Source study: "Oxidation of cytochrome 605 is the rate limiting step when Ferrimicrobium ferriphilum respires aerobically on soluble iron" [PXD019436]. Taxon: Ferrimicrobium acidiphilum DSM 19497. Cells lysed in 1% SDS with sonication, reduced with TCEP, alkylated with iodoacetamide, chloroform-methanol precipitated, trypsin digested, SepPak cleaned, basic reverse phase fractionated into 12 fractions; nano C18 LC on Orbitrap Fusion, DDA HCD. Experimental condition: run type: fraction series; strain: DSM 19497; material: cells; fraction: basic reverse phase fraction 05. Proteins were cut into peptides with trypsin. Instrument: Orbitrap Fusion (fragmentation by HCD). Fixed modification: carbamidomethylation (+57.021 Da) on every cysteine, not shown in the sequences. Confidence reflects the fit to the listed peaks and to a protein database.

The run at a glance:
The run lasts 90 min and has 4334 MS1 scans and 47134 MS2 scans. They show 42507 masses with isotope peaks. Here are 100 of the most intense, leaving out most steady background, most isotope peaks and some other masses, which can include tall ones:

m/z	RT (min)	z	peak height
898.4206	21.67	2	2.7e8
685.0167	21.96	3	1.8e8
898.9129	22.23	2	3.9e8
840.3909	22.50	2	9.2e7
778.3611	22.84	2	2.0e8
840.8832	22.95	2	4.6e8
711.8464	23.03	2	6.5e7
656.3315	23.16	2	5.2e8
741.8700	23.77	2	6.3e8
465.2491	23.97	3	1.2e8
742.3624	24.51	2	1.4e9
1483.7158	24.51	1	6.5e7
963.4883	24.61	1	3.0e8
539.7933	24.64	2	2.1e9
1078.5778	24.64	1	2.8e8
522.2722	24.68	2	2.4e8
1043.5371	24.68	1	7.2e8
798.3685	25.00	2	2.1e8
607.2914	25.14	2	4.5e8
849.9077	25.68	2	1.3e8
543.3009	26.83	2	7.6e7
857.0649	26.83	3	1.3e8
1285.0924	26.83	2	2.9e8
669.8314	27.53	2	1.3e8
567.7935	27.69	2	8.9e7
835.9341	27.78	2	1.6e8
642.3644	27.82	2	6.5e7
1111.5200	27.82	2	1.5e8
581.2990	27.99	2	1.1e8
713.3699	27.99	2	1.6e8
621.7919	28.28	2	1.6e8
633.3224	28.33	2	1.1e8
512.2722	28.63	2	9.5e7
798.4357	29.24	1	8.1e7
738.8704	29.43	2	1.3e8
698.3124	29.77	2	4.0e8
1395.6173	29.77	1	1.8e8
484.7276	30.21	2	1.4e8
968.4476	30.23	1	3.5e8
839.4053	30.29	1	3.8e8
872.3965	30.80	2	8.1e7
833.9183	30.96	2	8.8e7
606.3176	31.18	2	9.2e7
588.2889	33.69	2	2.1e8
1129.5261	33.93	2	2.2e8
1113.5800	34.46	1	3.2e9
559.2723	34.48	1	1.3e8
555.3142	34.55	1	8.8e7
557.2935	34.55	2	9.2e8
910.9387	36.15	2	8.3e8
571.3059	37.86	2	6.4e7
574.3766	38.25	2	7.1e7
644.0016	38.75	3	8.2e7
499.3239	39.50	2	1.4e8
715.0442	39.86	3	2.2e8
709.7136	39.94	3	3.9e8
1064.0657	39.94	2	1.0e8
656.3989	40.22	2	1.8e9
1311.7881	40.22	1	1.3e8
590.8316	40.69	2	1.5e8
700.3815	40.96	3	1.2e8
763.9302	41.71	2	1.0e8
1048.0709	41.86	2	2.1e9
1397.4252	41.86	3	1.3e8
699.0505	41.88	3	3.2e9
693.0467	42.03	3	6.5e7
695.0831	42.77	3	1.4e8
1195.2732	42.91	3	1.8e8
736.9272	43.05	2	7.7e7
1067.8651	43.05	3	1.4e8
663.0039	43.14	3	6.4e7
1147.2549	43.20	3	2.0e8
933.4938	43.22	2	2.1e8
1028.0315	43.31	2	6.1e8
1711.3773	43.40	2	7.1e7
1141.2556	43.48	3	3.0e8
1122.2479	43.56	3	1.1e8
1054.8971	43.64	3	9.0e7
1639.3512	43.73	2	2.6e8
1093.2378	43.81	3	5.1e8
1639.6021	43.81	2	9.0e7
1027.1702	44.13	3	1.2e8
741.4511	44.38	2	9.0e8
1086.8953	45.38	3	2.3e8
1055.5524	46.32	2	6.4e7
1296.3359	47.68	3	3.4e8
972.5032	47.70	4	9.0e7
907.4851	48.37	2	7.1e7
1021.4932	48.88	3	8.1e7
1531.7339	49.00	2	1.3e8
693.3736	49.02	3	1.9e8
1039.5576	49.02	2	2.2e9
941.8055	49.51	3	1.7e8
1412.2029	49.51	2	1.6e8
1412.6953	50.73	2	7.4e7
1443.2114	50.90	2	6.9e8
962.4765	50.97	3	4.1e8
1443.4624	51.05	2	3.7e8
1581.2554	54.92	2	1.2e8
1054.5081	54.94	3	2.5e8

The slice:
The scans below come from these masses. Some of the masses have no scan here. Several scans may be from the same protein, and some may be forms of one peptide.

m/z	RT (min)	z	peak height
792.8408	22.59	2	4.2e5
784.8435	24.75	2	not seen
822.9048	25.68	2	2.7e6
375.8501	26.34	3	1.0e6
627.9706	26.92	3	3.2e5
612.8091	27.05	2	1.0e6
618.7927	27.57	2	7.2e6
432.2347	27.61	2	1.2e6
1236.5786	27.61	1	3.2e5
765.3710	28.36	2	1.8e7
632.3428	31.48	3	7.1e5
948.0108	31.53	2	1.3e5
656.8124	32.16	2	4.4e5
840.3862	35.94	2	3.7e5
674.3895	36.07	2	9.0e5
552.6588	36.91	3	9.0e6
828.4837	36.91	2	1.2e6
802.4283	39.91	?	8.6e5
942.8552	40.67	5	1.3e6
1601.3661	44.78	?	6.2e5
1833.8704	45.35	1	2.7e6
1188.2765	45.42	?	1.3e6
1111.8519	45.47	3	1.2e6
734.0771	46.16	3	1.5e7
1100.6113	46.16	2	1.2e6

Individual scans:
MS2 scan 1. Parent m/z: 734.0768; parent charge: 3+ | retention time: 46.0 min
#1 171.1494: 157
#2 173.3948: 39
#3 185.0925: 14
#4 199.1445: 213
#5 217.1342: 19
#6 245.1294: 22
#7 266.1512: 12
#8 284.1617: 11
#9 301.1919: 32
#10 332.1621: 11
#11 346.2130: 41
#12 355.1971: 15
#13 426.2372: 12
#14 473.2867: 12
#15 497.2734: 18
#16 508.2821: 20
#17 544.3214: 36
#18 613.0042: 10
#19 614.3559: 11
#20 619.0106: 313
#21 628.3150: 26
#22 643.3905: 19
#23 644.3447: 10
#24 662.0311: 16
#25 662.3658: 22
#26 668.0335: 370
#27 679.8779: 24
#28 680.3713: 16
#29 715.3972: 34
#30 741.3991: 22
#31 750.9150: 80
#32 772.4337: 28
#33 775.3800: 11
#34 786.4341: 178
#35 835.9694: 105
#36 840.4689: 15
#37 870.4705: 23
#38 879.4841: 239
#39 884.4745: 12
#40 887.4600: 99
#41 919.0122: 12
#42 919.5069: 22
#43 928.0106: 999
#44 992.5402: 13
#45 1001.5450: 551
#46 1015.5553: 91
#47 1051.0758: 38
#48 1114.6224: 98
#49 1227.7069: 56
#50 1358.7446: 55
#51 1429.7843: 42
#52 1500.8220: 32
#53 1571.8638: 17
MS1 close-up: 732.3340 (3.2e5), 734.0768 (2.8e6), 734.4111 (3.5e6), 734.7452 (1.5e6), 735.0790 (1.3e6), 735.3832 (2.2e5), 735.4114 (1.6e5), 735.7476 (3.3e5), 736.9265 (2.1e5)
Best hit: VVFPSVAAAMIVKDEVANIAR (confidence 0.99)
Ion assignments: 171.1494 (a2), 185.0925 (int. PS), 199.1445 (b2), 217.1342 (int. FP-28), 245.1294 (int. FP), 266.1512 (int. PSV-18), 284.1617 (int. PSV), 332.1621 (int. FPS), 346.2130 (b3), 355.1971 (int. PSVA), 426.2372 (int. PSVAA), 473.2867 (y4), 497.2734 (int. PSVAAA), 508.2821 (y9^2), 544.3214 (y5), 614.3559 (y11^2), 619.0106 (y18^3), 643.3905 (y6), 668.0335 (y19^3), 679.8779 (y12^2), 715.3972 (y13^2), 750.9150 (y14^2), 772.4337 (y7), 786.4341 (y15^2), 835.9694 (y16^2), 870.4705 (y17-18^2), 879.4841 (y17^2), 887.4600 (y8), 919.0122 (y18-18^2), 919.5069 (y18-18^2 iso1), 928.0106 (y18^2), 992.5402 (y19-18^2), 1001.5450 (y19^2), 1015.5553 (y9), 1051.0758 (y20^2), 1114.6224 (y10), 1227.7069 (y11), 1358.7446 (y12), 1429.7843 (y13), 1500.8220 (y14), 1571.8638 (y15)

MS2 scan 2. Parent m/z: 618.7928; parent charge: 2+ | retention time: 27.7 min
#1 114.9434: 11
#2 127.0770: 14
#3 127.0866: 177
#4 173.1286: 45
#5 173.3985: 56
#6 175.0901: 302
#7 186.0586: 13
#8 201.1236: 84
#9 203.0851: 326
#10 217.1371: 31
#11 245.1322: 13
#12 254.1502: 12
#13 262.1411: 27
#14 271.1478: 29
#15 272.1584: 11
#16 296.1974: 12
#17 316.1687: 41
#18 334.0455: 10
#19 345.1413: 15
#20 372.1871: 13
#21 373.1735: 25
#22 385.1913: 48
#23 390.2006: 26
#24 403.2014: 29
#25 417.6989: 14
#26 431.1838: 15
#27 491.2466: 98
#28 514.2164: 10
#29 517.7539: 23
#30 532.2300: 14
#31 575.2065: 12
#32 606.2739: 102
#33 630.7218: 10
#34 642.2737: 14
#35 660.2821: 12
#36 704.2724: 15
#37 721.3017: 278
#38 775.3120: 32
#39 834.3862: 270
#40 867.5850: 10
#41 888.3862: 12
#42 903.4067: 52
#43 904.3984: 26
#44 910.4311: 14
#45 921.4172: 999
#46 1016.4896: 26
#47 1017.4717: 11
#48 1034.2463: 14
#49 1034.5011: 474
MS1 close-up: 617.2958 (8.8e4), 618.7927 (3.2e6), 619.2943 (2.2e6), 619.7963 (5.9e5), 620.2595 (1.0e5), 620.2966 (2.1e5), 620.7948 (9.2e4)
Best hit: AMISLDDTQDK (confidence 0.99)
Ion assignments: 173.1286 (int. IS-28), 175.0901 (a2), 201.1236 (int. IS), 203.0851 (b2), 217.1371 (int. MI-28), 245.1322 (int. MI), 262.1411 (y2), 316.1687 (b3), 345.1413 (int. DTQ), 372.1871 (y3-18), 373.1735 (y3-17), 385.1913 (b4-18), 390.2006 (y3), 403.2014 (b4), 417.6989 (y7^2), 491.2466 (y4), 517.7539 (y9^2), 606.2739 (y5), 704.2724 (y6-17), 721.3017 (y6), 834.3862 (y7), 903.4067 (y8-18), 904.3984 (y8-17), 921.4172 (y8), 1016.4896 (y9-18), 1017.4717 (y9-17), 1034.5011 (y9)

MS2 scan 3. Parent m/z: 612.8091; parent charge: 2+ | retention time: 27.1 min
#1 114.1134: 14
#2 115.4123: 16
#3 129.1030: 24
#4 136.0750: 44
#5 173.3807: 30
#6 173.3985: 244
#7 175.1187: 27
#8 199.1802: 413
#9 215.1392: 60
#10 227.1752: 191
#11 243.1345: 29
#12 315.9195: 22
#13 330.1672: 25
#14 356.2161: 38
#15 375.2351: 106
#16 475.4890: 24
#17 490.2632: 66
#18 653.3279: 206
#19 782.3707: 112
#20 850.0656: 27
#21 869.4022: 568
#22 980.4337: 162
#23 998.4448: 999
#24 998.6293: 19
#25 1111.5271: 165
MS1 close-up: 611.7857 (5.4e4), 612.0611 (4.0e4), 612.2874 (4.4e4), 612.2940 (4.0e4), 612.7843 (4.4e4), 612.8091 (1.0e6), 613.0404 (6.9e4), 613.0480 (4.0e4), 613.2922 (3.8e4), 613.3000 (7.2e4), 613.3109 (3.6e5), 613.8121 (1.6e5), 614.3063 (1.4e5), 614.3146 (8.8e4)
Best hit: LLESEYDTVR (confidence 0.99)
Ion assignments: 136.0750 (Imm-Y), 175.1187 (y1), 199.1802 (a2), 215.1392 (int. LE-28), 227.1752 (b2), 243.1345 (int. LE), 330.1672 (int. LES), 356.2161 (b3), 375.2351 (y3), 490.2632 (y4), 653.3279 (y5), 782.3707 (y6), 869.4022 (y7), 980.4337 (y8-18), 998.4448 (y8), 1111.5271 (y9)

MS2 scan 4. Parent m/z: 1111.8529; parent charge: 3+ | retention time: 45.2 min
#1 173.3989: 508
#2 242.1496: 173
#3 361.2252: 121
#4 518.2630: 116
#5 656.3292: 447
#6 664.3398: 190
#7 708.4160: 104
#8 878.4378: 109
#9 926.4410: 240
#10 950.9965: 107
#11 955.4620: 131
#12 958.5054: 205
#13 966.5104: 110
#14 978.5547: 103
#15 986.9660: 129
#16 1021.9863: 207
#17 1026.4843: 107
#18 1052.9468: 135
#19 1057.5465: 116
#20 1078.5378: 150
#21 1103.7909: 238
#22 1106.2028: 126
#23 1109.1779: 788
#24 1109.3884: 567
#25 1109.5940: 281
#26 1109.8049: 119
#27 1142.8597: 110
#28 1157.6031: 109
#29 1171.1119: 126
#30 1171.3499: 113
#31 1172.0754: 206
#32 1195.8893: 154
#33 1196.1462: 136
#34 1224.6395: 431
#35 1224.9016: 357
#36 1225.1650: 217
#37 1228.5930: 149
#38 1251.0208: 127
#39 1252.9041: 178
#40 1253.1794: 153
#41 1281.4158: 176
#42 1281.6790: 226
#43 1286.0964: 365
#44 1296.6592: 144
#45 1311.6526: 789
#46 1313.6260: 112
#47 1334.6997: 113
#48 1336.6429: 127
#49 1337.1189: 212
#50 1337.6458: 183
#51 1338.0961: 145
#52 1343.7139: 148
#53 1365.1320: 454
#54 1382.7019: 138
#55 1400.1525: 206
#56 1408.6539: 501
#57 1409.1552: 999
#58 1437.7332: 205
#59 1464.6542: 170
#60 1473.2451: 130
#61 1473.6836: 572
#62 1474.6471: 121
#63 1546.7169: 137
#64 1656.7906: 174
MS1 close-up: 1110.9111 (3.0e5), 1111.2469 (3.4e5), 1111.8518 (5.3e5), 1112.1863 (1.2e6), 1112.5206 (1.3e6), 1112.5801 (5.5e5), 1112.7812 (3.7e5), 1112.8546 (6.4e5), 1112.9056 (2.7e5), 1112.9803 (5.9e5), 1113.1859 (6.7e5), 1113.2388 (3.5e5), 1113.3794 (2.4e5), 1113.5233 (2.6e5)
Best hit: AGIFESGTN[+0.9840]NWIAAMLNCAPGTTSCPSHLVR (confidence 0.80); else AGIFESGTNN[+0.9840]WIAAMLNCAPGTTSCPSHLVR (confidence 0.05)
Ion assignments under the best match: 242.1496 (b3), 518.2630 (b5), 656.3292 (y12^2), 708.4160 (y6), 955.4620 (y8), 1021.9863 (y19^2), 1078.5378 (y20^2), 1228.5930 (y22^2), 1286.0964 (y23^2), 1311.6526 (y12), 1336.6429 (y24^2), 1365.1320 (y25^2), 1382.7019 (y13), 1400.1525 (y26-17^2), 1408.6539 (y26^2), 1409.1552 (y26^2 iso1), 1464.6542 (y27-17^2), 1546.7169 (y28^2), 1656.7906 (y15)

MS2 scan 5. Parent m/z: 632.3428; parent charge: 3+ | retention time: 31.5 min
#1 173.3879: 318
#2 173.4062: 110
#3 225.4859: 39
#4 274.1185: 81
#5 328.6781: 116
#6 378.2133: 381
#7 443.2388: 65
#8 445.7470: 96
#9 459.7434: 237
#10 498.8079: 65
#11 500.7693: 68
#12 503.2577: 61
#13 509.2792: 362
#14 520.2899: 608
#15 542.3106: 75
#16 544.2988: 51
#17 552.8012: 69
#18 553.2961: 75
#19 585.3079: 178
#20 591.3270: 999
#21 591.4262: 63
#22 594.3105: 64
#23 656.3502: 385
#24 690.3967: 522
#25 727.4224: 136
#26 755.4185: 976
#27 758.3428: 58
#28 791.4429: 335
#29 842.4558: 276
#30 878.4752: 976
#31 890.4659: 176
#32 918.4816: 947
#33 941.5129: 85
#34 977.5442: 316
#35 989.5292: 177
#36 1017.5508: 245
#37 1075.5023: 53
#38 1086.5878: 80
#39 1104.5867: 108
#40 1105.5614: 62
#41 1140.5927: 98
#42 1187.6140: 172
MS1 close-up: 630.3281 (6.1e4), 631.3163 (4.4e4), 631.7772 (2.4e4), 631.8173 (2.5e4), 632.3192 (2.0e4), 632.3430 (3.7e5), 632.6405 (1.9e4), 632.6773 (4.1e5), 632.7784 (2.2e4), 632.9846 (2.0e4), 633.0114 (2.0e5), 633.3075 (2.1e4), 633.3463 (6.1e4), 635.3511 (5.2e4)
Best hit: RGQTVNVYVSTVAPTFR (confidence 0.99)
Ion assignments: 328.6781 (b6^2), 378.2133 (b7^2), 443.2388 (b4), 459.7434 (b8^2), 500.7693 (b9-17^2), 503.2577 (y4-17), 509.2792 (b9^2), 520.2899 (y4), 542.3106 (b5), 552.8012 (b10^2), 591.3270 (y5), 594.3105 (b11-18^2), 656.3502 (b6), 690.3967 (y6), 727.4224 (a7), 755.4185 (b7), 791.4429 (y7), 878.4752 (y8), 918.4816 (b8), 977.5442 (y9), 1017.5508 (b9), 1104.5867 (b10), 1187.6140 (b11-18)

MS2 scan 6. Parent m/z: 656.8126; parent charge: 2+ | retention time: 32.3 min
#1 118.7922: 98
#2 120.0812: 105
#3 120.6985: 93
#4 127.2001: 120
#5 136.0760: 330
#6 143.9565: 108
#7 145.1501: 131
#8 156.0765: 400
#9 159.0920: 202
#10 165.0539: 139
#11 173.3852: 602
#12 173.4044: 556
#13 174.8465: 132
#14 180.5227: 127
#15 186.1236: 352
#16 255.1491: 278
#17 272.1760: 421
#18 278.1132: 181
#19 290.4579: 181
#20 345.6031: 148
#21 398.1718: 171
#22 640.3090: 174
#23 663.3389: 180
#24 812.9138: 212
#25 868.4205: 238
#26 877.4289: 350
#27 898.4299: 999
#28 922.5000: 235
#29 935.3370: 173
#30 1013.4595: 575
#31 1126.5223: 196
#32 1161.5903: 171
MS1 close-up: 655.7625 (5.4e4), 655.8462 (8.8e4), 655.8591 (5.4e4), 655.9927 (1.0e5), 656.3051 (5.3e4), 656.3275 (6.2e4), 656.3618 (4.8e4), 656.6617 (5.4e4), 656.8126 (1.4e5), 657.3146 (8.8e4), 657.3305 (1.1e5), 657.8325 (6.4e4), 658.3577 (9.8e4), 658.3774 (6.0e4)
Best hit: WLDPEDVDAPR (confidence 0.75)
Ion assignments: 159.0920 (Imm-W), 255.1491 (y2-17), 272.1760 (y2), 898.4299 (y8), 1013.4595 (y9), 1126.5223 (y10)

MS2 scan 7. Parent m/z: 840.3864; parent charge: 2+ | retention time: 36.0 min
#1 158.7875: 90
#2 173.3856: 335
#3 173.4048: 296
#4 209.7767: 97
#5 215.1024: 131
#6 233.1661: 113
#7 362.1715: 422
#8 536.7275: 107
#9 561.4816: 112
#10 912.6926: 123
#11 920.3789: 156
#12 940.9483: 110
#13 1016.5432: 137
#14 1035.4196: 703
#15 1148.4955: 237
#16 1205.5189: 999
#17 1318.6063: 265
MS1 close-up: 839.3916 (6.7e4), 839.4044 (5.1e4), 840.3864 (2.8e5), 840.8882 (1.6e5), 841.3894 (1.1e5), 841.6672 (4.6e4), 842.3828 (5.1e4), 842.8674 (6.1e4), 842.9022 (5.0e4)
Best hit: VDFLGIDEN[-17.0265]DTETTK (confidence 0.35)
Ion assignments: 215.1024 (b2), 362.1715 (b3), 920.3789 (y8), 1035.4196 (y9), 1148.4955 (y10), 1205.5189 (y11), 1318.6063 (y12)

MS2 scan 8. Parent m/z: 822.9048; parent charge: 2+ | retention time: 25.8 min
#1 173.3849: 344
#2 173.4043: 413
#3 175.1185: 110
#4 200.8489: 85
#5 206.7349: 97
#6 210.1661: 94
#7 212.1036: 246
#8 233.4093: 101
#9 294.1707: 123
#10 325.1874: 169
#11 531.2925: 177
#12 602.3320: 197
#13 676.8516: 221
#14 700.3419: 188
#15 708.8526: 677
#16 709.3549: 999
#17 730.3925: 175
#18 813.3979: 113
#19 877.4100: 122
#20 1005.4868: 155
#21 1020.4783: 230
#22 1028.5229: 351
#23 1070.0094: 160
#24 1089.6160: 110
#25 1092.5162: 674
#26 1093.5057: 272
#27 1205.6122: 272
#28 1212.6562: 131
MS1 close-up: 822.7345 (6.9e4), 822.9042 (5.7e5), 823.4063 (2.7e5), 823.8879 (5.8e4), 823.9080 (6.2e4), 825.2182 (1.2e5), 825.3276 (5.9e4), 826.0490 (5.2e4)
Best hit: IDPNLSQM[+15.9949]QAQIDR (confidence 0.99)
Ion assignments: 175.1185 (y1), 325.1874 (int. PNL), 531.2925 (y4), 602.3320 (y5), 676.8516 (y12-64^2), 700.3419 (y12-17^2), 708.8526 (y12^2), 709.3549 (y12^2 iso1), 730.3925 (y6), 877.4100 (y7), 1005.4868 (y8), 1028.5229 (y9-64), 1092.5162 (y9), 1205.6122 (y10)

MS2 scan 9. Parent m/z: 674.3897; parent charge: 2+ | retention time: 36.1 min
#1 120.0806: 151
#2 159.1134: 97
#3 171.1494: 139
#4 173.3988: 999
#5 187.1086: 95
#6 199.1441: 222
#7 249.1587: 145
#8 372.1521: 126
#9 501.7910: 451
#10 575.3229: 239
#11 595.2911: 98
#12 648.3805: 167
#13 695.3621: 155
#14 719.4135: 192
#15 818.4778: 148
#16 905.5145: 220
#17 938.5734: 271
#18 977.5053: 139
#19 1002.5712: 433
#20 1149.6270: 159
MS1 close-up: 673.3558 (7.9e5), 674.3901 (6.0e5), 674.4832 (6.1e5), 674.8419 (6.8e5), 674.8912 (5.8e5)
Compared with scan 1, the neutral mass is about 852.44 Da lighter. Shared peaks include that scan's b2. Shifted by that mass, divided by the ion's charge: scan 1's y14 to 648.3805 (y6 here), y15 to 719.4135 (y7 here), y18^2 to 501.7910 (y10^2 here), y19^2 to 575.3229 (y11^2 here).
Best hit: VVFPSVAAAM[+15.9949]IVK (confidence 0.99)
Ion assignments: 120.0806 (Imm-F), 159.1134 (int. SV-28), 171.1494 (a2), 187.1086 (int. SV), 199.1441 (b2), 501.7910 (y10^2), 575.3229 (y11^2), 648.3805 (y6), 719.4135 (y7), 818.4778 (y8), 905.5145 (y9), 938.5734 (y10-64), 1002.5712 (y10), 1149.6270 (y11)

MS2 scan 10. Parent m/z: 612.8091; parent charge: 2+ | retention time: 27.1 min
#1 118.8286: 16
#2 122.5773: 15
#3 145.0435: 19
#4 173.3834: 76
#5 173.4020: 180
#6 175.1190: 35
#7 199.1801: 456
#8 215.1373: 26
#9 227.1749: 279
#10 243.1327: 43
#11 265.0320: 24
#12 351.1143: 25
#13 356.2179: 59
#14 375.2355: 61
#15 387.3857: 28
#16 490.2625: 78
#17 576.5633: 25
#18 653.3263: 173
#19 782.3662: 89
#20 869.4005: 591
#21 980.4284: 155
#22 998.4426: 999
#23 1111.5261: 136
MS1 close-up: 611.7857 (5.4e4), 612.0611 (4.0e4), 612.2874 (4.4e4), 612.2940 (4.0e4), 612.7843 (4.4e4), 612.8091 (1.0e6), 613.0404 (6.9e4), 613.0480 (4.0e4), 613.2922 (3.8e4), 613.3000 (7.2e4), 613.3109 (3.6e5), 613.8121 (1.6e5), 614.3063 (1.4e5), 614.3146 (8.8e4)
The same precursor as scan 3 and at about the same time. Shared peaks include that scan's y1, y3, y4, y5, y6, y7, y8 and y9.
Best hit: LLESEYDTVR (confidence 0.99)
Ion assignments: 175.1190 (y1), 199.1801 (a2), 215.1373 (int. LE-28), 227.1749 (b2), 243.1327 (int. LE), 356.2179 (b3), 375.2355 (y3), 490.2625 (y4), 653.3263 (y5), 782.3662 (y6), 869.4005 (y7), 980.4284 (y8-18), 998.4426 (y8), 1111.5261 (y9)

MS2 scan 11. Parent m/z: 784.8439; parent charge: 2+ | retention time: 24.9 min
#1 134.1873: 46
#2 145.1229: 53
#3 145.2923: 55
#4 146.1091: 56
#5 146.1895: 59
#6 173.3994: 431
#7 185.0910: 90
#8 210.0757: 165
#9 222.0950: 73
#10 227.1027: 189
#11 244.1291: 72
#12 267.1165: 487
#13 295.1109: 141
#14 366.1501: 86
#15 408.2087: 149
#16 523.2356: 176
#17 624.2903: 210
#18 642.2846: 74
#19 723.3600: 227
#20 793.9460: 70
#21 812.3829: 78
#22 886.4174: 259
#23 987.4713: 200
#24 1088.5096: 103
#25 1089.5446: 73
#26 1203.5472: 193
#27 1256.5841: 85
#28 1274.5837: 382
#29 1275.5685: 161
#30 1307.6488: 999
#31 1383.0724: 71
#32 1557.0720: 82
Best hit: MYADTTYVTN[+0.9840]SSSK (confidence 0.99)
Ion assignments: 267.1165 (a2), 295.1109 (b2), 366.1501 (b3), 408.2087 (y4), 523.2356 (y5), 624.2903 (y6), 723.3600 (y7), 886.4174 (y8), 987.4713 (y9), 1088.5096 (y10), 1203.5472 (y11), 1256.5841 (y12-18), 1274.5837 (y12)

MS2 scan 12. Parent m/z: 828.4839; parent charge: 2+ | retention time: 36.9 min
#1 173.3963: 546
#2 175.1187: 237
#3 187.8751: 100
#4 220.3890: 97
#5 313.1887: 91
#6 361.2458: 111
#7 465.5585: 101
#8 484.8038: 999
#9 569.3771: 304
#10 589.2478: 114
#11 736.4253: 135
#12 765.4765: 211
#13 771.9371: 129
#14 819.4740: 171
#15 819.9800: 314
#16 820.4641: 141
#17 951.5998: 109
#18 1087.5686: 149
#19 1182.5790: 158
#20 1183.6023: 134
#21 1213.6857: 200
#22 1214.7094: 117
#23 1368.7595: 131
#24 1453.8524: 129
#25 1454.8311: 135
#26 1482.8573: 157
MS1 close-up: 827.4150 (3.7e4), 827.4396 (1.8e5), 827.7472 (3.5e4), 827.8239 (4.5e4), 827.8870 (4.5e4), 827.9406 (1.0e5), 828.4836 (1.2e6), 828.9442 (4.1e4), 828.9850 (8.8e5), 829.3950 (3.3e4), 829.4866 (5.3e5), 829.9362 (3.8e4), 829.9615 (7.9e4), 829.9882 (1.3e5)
Best hit: IAAGLFDSVGRPLALR (confidence 0.90)
Ion assignments: 175.1187 (y1), 313.1887 (b4), 484.8038 (y9^2), 569.3771 (y5), 736.4253 (y14^2), 765.4765 (y7-17), 771.9371 (y15^2), 819.4740 (p-18^2), 819.9800 (p-17^2), 1087.5686 (b11), 1213.6857 (y11-17), 1368.7595 (b14), 1453.8524 (y14-18), 1454.8311 (y14-17)

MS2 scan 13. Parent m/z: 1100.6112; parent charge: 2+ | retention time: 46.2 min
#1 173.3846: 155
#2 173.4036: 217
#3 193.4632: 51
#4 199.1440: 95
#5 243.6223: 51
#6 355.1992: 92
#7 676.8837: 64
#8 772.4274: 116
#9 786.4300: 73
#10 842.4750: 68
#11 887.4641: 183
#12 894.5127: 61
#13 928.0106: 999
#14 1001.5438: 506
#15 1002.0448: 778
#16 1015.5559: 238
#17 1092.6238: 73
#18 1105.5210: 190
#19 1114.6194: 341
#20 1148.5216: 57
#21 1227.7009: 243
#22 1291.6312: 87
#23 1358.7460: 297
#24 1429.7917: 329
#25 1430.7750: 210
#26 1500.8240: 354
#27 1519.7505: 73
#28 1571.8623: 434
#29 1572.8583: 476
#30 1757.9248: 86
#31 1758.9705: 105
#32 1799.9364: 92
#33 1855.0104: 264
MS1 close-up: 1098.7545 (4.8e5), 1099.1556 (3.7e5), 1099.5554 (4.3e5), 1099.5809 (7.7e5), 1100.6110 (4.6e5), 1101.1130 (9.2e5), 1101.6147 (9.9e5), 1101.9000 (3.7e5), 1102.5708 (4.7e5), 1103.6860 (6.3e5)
The same neutral mass as scan 1, in a different charge state and at about the same time. The peaks in common include scan 1's y11, y12, y13, y14, y15, y15^2, y18^2 and y19^2.
Best hit: VVFPSVAAAMIVKDEVANIAR (confidence 0.99)
Ion assignments: 199.1440 (b2), 355.1992 (int. PSVA), 772.4274 (y7), 786.4300 (y15^2), 842.4750 (b9), 887.4641 (y8), 928.0106 (y18^2), 1001.5438 (y19^2), 1002.0448 (y19^2 iso1), 1015.5559 (y9), 1114.6194 (y10), 1227.7009 (y11), 1358.7460 (y12), 1429.7917 (y13), 1500.8240 (y14), 1571.8623 (y15), 1572.8583 (y15 iso1), 1855.0104 (y18)

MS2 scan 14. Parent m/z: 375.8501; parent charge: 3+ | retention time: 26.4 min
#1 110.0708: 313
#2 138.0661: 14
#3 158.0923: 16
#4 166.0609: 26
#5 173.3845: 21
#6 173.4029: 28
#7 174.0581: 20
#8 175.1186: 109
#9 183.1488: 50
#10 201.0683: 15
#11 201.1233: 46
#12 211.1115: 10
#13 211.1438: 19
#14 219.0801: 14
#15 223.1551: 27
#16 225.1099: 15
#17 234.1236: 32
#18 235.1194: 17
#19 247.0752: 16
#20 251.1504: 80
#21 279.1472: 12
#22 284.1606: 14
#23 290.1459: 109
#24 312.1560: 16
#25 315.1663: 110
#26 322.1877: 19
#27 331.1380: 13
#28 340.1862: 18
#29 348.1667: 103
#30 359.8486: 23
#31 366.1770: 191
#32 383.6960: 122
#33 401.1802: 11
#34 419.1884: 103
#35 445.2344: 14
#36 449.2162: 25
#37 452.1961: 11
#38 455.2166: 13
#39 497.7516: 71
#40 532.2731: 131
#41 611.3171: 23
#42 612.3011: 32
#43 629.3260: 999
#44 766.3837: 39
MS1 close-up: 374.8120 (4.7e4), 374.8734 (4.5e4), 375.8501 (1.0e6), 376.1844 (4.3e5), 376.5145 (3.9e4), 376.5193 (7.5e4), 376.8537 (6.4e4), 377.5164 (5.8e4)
Best hit: [+42.0106]-M[+15.9949]AVHEPLDR (confidence 0.65); else [+42.0106]-M[+15.9949]AVHPELDR (confidence 0.30)
Ion assignments under the best match: 110.0708 (Imm-H), 158.0923 (y1-17), 175.1186 (y1), 183.1488 (int. PL-28), 211.1438 (int. PL), 290.1459 (y2), 315.1663 (y5^2), 340.1862 (int. EPL), 348.1667 (int. VHE-18), 366.1770 (int. VHE), 383.6960 (y6^2), 455.2166 (int. EPLD), 611.3171 (y5-18), 612.3011 (y5-17), 629.3260 (y5), 766.3837 (y6)

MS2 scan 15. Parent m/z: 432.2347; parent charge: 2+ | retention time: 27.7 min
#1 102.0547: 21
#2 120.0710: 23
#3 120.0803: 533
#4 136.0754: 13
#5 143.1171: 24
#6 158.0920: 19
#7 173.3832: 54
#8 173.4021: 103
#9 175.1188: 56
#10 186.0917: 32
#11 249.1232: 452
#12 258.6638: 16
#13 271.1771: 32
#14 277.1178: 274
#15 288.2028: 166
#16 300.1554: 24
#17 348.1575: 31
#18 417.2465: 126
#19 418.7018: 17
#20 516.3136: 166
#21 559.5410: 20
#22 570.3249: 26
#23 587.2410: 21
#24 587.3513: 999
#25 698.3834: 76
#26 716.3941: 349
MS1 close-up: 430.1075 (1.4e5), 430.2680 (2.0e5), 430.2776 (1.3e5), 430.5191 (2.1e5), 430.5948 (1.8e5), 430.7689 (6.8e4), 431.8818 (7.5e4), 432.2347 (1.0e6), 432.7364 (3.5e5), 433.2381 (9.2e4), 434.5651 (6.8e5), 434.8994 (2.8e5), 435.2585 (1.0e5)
Best hit: FEAVELR (confidence 0.99)
Ion assignments: 102.0547 (Imm-E), 120.0803 (Imm-F), 158.0920 (y1-17), 175.1188 (y1), 249.1232 (a2), 258.6638 (y4^2), 271.1771 (y2-17), 277.1178 (b2), 288.2028 (y2), 300.1554 (int. EAV), 348.1575 (b3), 417.2465 (y3), 516.3136 (y4), 570.3249 (y5-17), 587.3513 (y5), 698.3834 (y6-18), 716.3941 (y6)

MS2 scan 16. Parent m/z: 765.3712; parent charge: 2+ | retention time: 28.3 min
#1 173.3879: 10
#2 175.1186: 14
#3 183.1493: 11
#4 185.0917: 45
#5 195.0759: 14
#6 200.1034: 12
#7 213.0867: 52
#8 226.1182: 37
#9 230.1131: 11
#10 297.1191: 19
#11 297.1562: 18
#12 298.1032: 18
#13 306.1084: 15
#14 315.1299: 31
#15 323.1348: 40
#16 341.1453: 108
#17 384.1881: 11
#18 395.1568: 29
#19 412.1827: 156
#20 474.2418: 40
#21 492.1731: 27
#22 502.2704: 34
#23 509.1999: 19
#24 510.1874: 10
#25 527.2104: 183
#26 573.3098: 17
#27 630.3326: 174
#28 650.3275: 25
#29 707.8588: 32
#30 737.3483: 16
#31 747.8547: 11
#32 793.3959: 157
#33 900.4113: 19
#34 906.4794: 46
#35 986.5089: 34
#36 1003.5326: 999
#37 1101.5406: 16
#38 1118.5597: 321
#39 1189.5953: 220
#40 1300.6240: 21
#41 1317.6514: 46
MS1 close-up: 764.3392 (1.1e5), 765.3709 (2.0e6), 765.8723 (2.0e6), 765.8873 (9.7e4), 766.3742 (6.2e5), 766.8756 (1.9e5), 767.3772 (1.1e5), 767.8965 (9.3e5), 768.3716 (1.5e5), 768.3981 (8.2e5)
Best hit: DPQADPLYGVNNAR (confidence 0.99)
Ion assignments: 175.1186 (y1), 185.0917 (a2), 195.0759 (b2-18), 200.1034 (int. QA), 213.0867 (b2), 226.1182 (int. PQ), 297.1562 (int. PQA), 315.1299 (int. QAD), 323.1348 (b3-18), 341.1453 (b3), 384.1881 (a4), 395.1568 (b4-17), 412.1827 (b4), 474.2418 (y4), 502.2704 (y9^2), 509.1999 (b5-18), 510.1874 (b5-17), 527.2104 (b5), 573.3098 (y5), 630.3326 (y6), 650.3275 (y12-18^2), 707.8588 (y13^2), 737.3483 (b7), 793.3959 (y7), 900.4113 (b8), 906.4794 (y8), 986.5089 (y9-17), 1003.5326 (y9), 1101.5406 (y10-17), 1118.5597 (y10), 1189.5953 (y11), 1300.6240 (y12-17), 1317.6514 (y12)

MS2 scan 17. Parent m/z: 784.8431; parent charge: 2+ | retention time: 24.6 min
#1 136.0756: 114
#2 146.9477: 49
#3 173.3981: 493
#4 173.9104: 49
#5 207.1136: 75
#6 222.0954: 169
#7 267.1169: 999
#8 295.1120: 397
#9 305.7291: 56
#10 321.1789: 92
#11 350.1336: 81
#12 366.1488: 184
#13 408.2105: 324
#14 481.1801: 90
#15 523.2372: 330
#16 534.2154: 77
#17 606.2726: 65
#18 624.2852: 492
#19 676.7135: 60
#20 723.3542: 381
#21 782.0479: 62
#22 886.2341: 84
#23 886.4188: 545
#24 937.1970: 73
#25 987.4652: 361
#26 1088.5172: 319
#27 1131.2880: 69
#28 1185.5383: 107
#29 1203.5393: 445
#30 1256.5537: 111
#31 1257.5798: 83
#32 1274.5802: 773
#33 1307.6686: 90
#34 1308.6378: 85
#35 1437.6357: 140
The same precursor as scan 11 and at about the same time. Shared peaks include scan 11's y5, y6, y7, y8, y9, y10, y11 and y12.
Best hit: MYADTTYVTN[+0.9840]SSSK (confidence 0.99)
Ion assignments: 136.0756 (Imm-Y), 267.1169 (a2), 295.1120 (b2), 321.1789 (y3), 350.1336 (int. YAD), 366.1488 (b3), 408.2105 (y4), 481.1801 (b4), 523.2372 (y5), 606.2726 (y6-18), 624.2852 (y6), 723.3542 (y7), 886.4188 (y8), 987.4652 (y9), 1088.5172 (y10), 1185.5383 (y11-18), 1203.5393 (y11), 1274.5802 (y12), 1437.6357 (y13)

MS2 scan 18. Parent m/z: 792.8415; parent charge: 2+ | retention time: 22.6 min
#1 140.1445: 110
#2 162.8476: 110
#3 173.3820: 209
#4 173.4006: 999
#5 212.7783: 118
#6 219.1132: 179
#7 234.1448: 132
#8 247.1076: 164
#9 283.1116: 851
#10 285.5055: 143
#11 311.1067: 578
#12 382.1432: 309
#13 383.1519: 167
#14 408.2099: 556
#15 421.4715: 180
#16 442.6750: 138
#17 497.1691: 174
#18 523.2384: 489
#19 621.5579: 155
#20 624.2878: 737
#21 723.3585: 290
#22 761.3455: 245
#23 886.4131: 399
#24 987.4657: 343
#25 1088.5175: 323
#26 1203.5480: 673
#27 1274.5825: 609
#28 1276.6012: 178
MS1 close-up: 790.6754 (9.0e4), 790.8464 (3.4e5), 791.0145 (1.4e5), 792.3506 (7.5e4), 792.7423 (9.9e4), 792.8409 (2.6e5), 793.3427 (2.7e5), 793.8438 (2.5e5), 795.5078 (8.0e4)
Relative to scan 11, this peptide measures about 16.00 Da heavier. Shared peaks include that scan's y5, y6, y7, y8, y9, y10, y11 and y12. Moved by the same mass: scan 11's b2 to 311.1067, b3 to 382.1432.
Best hit: M[+15.9949]YADTTYVTN[+0.9840]SSSK (confidence 0.99)
Ion assignments: 234.1448 (y2), 247.1076 (b2-64), 283.1116 (a2), 311.1067 (b2), 382.1432 (b3), 408.2099 (y4), 497.1691 (b4), 523.2384 (y5), 624.2878 (y6), 723.3585 (y7), 886.4131 (y8), 987.4657 (y9), 1088.5175 (y10), 1203.5480 (y11), 1274.5825 (y12)

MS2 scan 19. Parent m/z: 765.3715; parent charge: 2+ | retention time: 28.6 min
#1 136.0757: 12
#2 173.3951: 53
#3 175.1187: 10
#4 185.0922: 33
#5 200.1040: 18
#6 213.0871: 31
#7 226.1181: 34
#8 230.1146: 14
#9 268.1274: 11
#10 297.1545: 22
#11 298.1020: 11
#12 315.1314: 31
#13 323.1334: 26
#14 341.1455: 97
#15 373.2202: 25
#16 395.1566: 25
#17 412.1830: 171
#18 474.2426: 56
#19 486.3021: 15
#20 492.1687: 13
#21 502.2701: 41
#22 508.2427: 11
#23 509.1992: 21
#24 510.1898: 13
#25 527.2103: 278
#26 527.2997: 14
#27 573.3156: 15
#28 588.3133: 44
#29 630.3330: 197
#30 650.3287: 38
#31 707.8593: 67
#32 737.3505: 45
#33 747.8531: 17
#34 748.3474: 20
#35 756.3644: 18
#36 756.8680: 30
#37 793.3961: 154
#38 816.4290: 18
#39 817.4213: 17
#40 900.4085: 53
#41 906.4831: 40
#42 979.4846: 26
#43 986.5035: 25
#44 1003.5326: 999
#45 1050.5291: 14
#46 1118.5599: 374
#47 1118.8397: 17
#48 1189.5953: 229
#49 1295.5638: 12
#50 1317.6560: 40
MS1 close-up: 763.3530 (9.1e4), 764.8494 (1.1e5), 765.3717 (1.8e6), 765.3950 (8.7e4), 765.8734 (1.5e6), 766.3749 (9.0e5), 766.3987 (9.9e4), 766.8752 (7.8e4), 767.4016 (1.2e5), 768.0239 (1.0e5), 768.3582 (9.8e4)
Same precursor as scan 16 and at about the same time. The peaks in common include scan 16's y7, y8, y9, y9^2, y10, y11, y12 and y13^2.
Best hit: DPQADPLYGVNNAR (confidence 0.99)
Ion assignments: 136.0757 (Imm-Y), 175.1187 (y1), 185.0922 (a2), 200.1040 (int. QA), 213.0871 (b2), 226.1181 (int. PQ), 297.1545 (int. PQA), 315.1314 (int. QAD), 323.1334 (b3-18), 341.1455 (b3), 395.1566 (b4-17), 412.1830 (b4), 474.2426 (y4), 502.2701 (y9^2), 509.1992 (b5-18), 527.2103 (b5), 573.3156 (y5), 630.3330 (y6), 650.3287 (y12-18^2), 707.8593 (y13^2), 737.3505 (b7), 756.3644 (p-18^2), 756.8680 (p-18^2 iso1), 793.3961 (y7), 900.4085 (b8), 906.4831 (y8), 986.5035 (y9-17), 1003.5326 (y9), 1118.5599 (y10), 1189.5953 (y11), 1317.6560 (y12)

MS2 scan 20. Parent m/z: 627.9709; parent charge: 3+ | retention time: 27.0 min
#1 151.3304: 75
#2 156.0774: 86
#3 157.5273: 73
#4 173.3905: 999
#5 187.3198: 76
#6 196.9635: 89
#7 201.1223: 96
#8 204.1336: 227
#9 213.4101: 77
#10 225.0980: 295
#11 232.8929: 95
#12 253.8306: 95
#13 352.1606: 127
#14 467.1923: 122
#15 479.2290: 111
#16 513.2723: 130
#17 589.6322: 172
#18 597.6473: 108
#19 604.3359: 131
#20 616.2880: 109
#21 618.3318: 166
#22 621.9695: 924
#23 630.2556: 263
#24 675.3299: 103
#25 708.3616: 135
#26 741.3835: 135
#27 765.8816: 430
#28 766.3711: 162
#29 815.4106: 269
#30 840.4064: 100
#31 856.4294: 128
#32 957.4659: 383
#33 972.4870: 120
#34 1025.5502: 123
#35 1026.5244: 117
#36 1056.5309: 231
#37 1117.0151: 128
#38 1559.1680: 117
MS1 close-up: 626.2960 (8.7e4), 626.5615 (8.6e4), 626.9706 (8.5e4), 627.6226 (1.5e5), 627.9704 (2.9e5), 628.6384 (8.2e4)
Best hit: N[+0.9840]HVDYPVVTDHASLQ[+0.9840]GK (confidence 0.98)
Ion assignments: 201.1223 (int. VT), 204.1336 (y2), 225.0980 (a2), 352.1606 (b3), 467.1923 (b4), 479.2290 (y9^2), 589.6322 (y16^3), 604.3359 (y6), 621.9695 (p-18^3), 630.2556 (b5), 708.3616 (y13^2), 741.3835 (y7), 765.8816 (y14^2), 766.3711 (b14-18^2), 815.4106 (y15^2), 856.4294 (y8), 957.4659 (y9), 1056.5309 (y10)

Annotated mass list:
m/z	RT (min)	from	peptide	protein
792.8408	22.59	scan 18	M[+15.9949]YADTTYVTN[+0.9840]SSSK	N,N-dimethylformamidase beta subunit-like C-terminal domain-containing protein (A0A0D8FRJ6)
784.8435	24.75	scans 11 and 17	MYADTTYVTN[+0.9840]SSSK	N,N-dimethylformamidase beta subunit-like C-terminal domain-containing protein (A0A0D8FRJ6)
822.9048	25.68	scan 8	IDPNLSQM[+15.9949]QAQIDR	sunS1
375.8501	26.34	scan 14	[+42.0106]-M[+15.9949]AVHEPLDR (uncertain)	resA, if the peptide is right
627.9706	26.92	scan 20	N[+0.9840]HVDYPVVTDHASLQ[+0.9840]GK	resA
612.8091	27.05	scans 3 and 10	LLESEYDTVR	sunS1
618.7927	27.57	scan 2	AMISLDDTQDK	eno
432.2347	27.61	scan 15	FEAVELR	eno
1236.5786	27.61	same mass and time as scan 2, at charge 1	AMISLDDTQDK	eno
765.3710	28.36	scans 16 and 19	DPQADPLYGVNNAR	N,N-dimethylformamidase beta subunit-like C-terminal domain-containing protein (A0A0D8FRJ6)
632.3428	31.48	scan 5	RGQTVNVYVSTVAPTFR	N,N-dimethylformamidase beta subunit-like C-terminal domain-containing protein (A0A0D8FRJ6)
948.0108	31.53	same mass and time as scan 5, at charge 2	RGQTVNVYVSTVAPTFR	N,N-dimethylformamidase beta subunit-like C-terminal domain-containing protein (A0A0D8FRJ6)
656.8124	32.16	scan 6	WLDPEDVDAPR (uncertain)	sunS1, if the peptide is right
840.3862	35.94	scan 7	VDFLGIDEN[-17.0265]DTETTK (only a guess)	resA, if the peptide is right
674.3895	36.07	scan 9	VVFPSVAAAM[+15.9949]IVK	sunS1
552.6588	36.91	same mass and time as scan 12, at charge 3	IAAGLFDSVGRPLALR	sunS1
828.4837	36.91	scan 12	IAAGLFDSVGRPLALR	sunS1
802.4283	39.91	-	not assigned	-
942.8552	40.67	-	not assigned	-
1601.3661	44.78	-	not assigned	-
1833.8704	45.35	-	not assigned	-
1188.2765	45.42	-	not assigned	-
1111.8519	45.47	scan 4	AGIFESGTN[+0.9840]NWIAAMLNCAPGTTSCPSHLVR (site uncertain)	N,N-dimethylformamidase beta subunit-like C-terminal domain-containing protein (A0A0D8FRJ6)
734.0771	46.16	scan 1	VVFPSVAAAMIVKDEVANIAR	sunS1
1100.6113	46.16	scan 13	VVFPSVAAAMIVKDEVANIAR	sunS1

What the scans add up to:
- Scans 1, 3, 8, 9, 10, 12 and 13: 5 peptides of SPBc2 prophage-derived glycosyltransferase SunS (sunS1, A0A0D8FWE2). These scans cover residues 14-23, 98-118, 196-211 and 455-468 of its 498 residues. Scan 6 may belong here too.
- Scans 2 and 15: 2 peptides of Enolase (eno, A0A0D8FVC8). These scans cover residues 50-56 and 96-106 of its 428 residues.
- Scans 4, 5, 11, 16, 17, 18 and 19: 4 peptides of N,N-dimethylformamidase beta subunit-like C-terminal domain-containing protein (FEAC_25180, A0A0D8FRJ6). These scans cover residues 108-124, 362-375 and 468-512 of its 542 residues.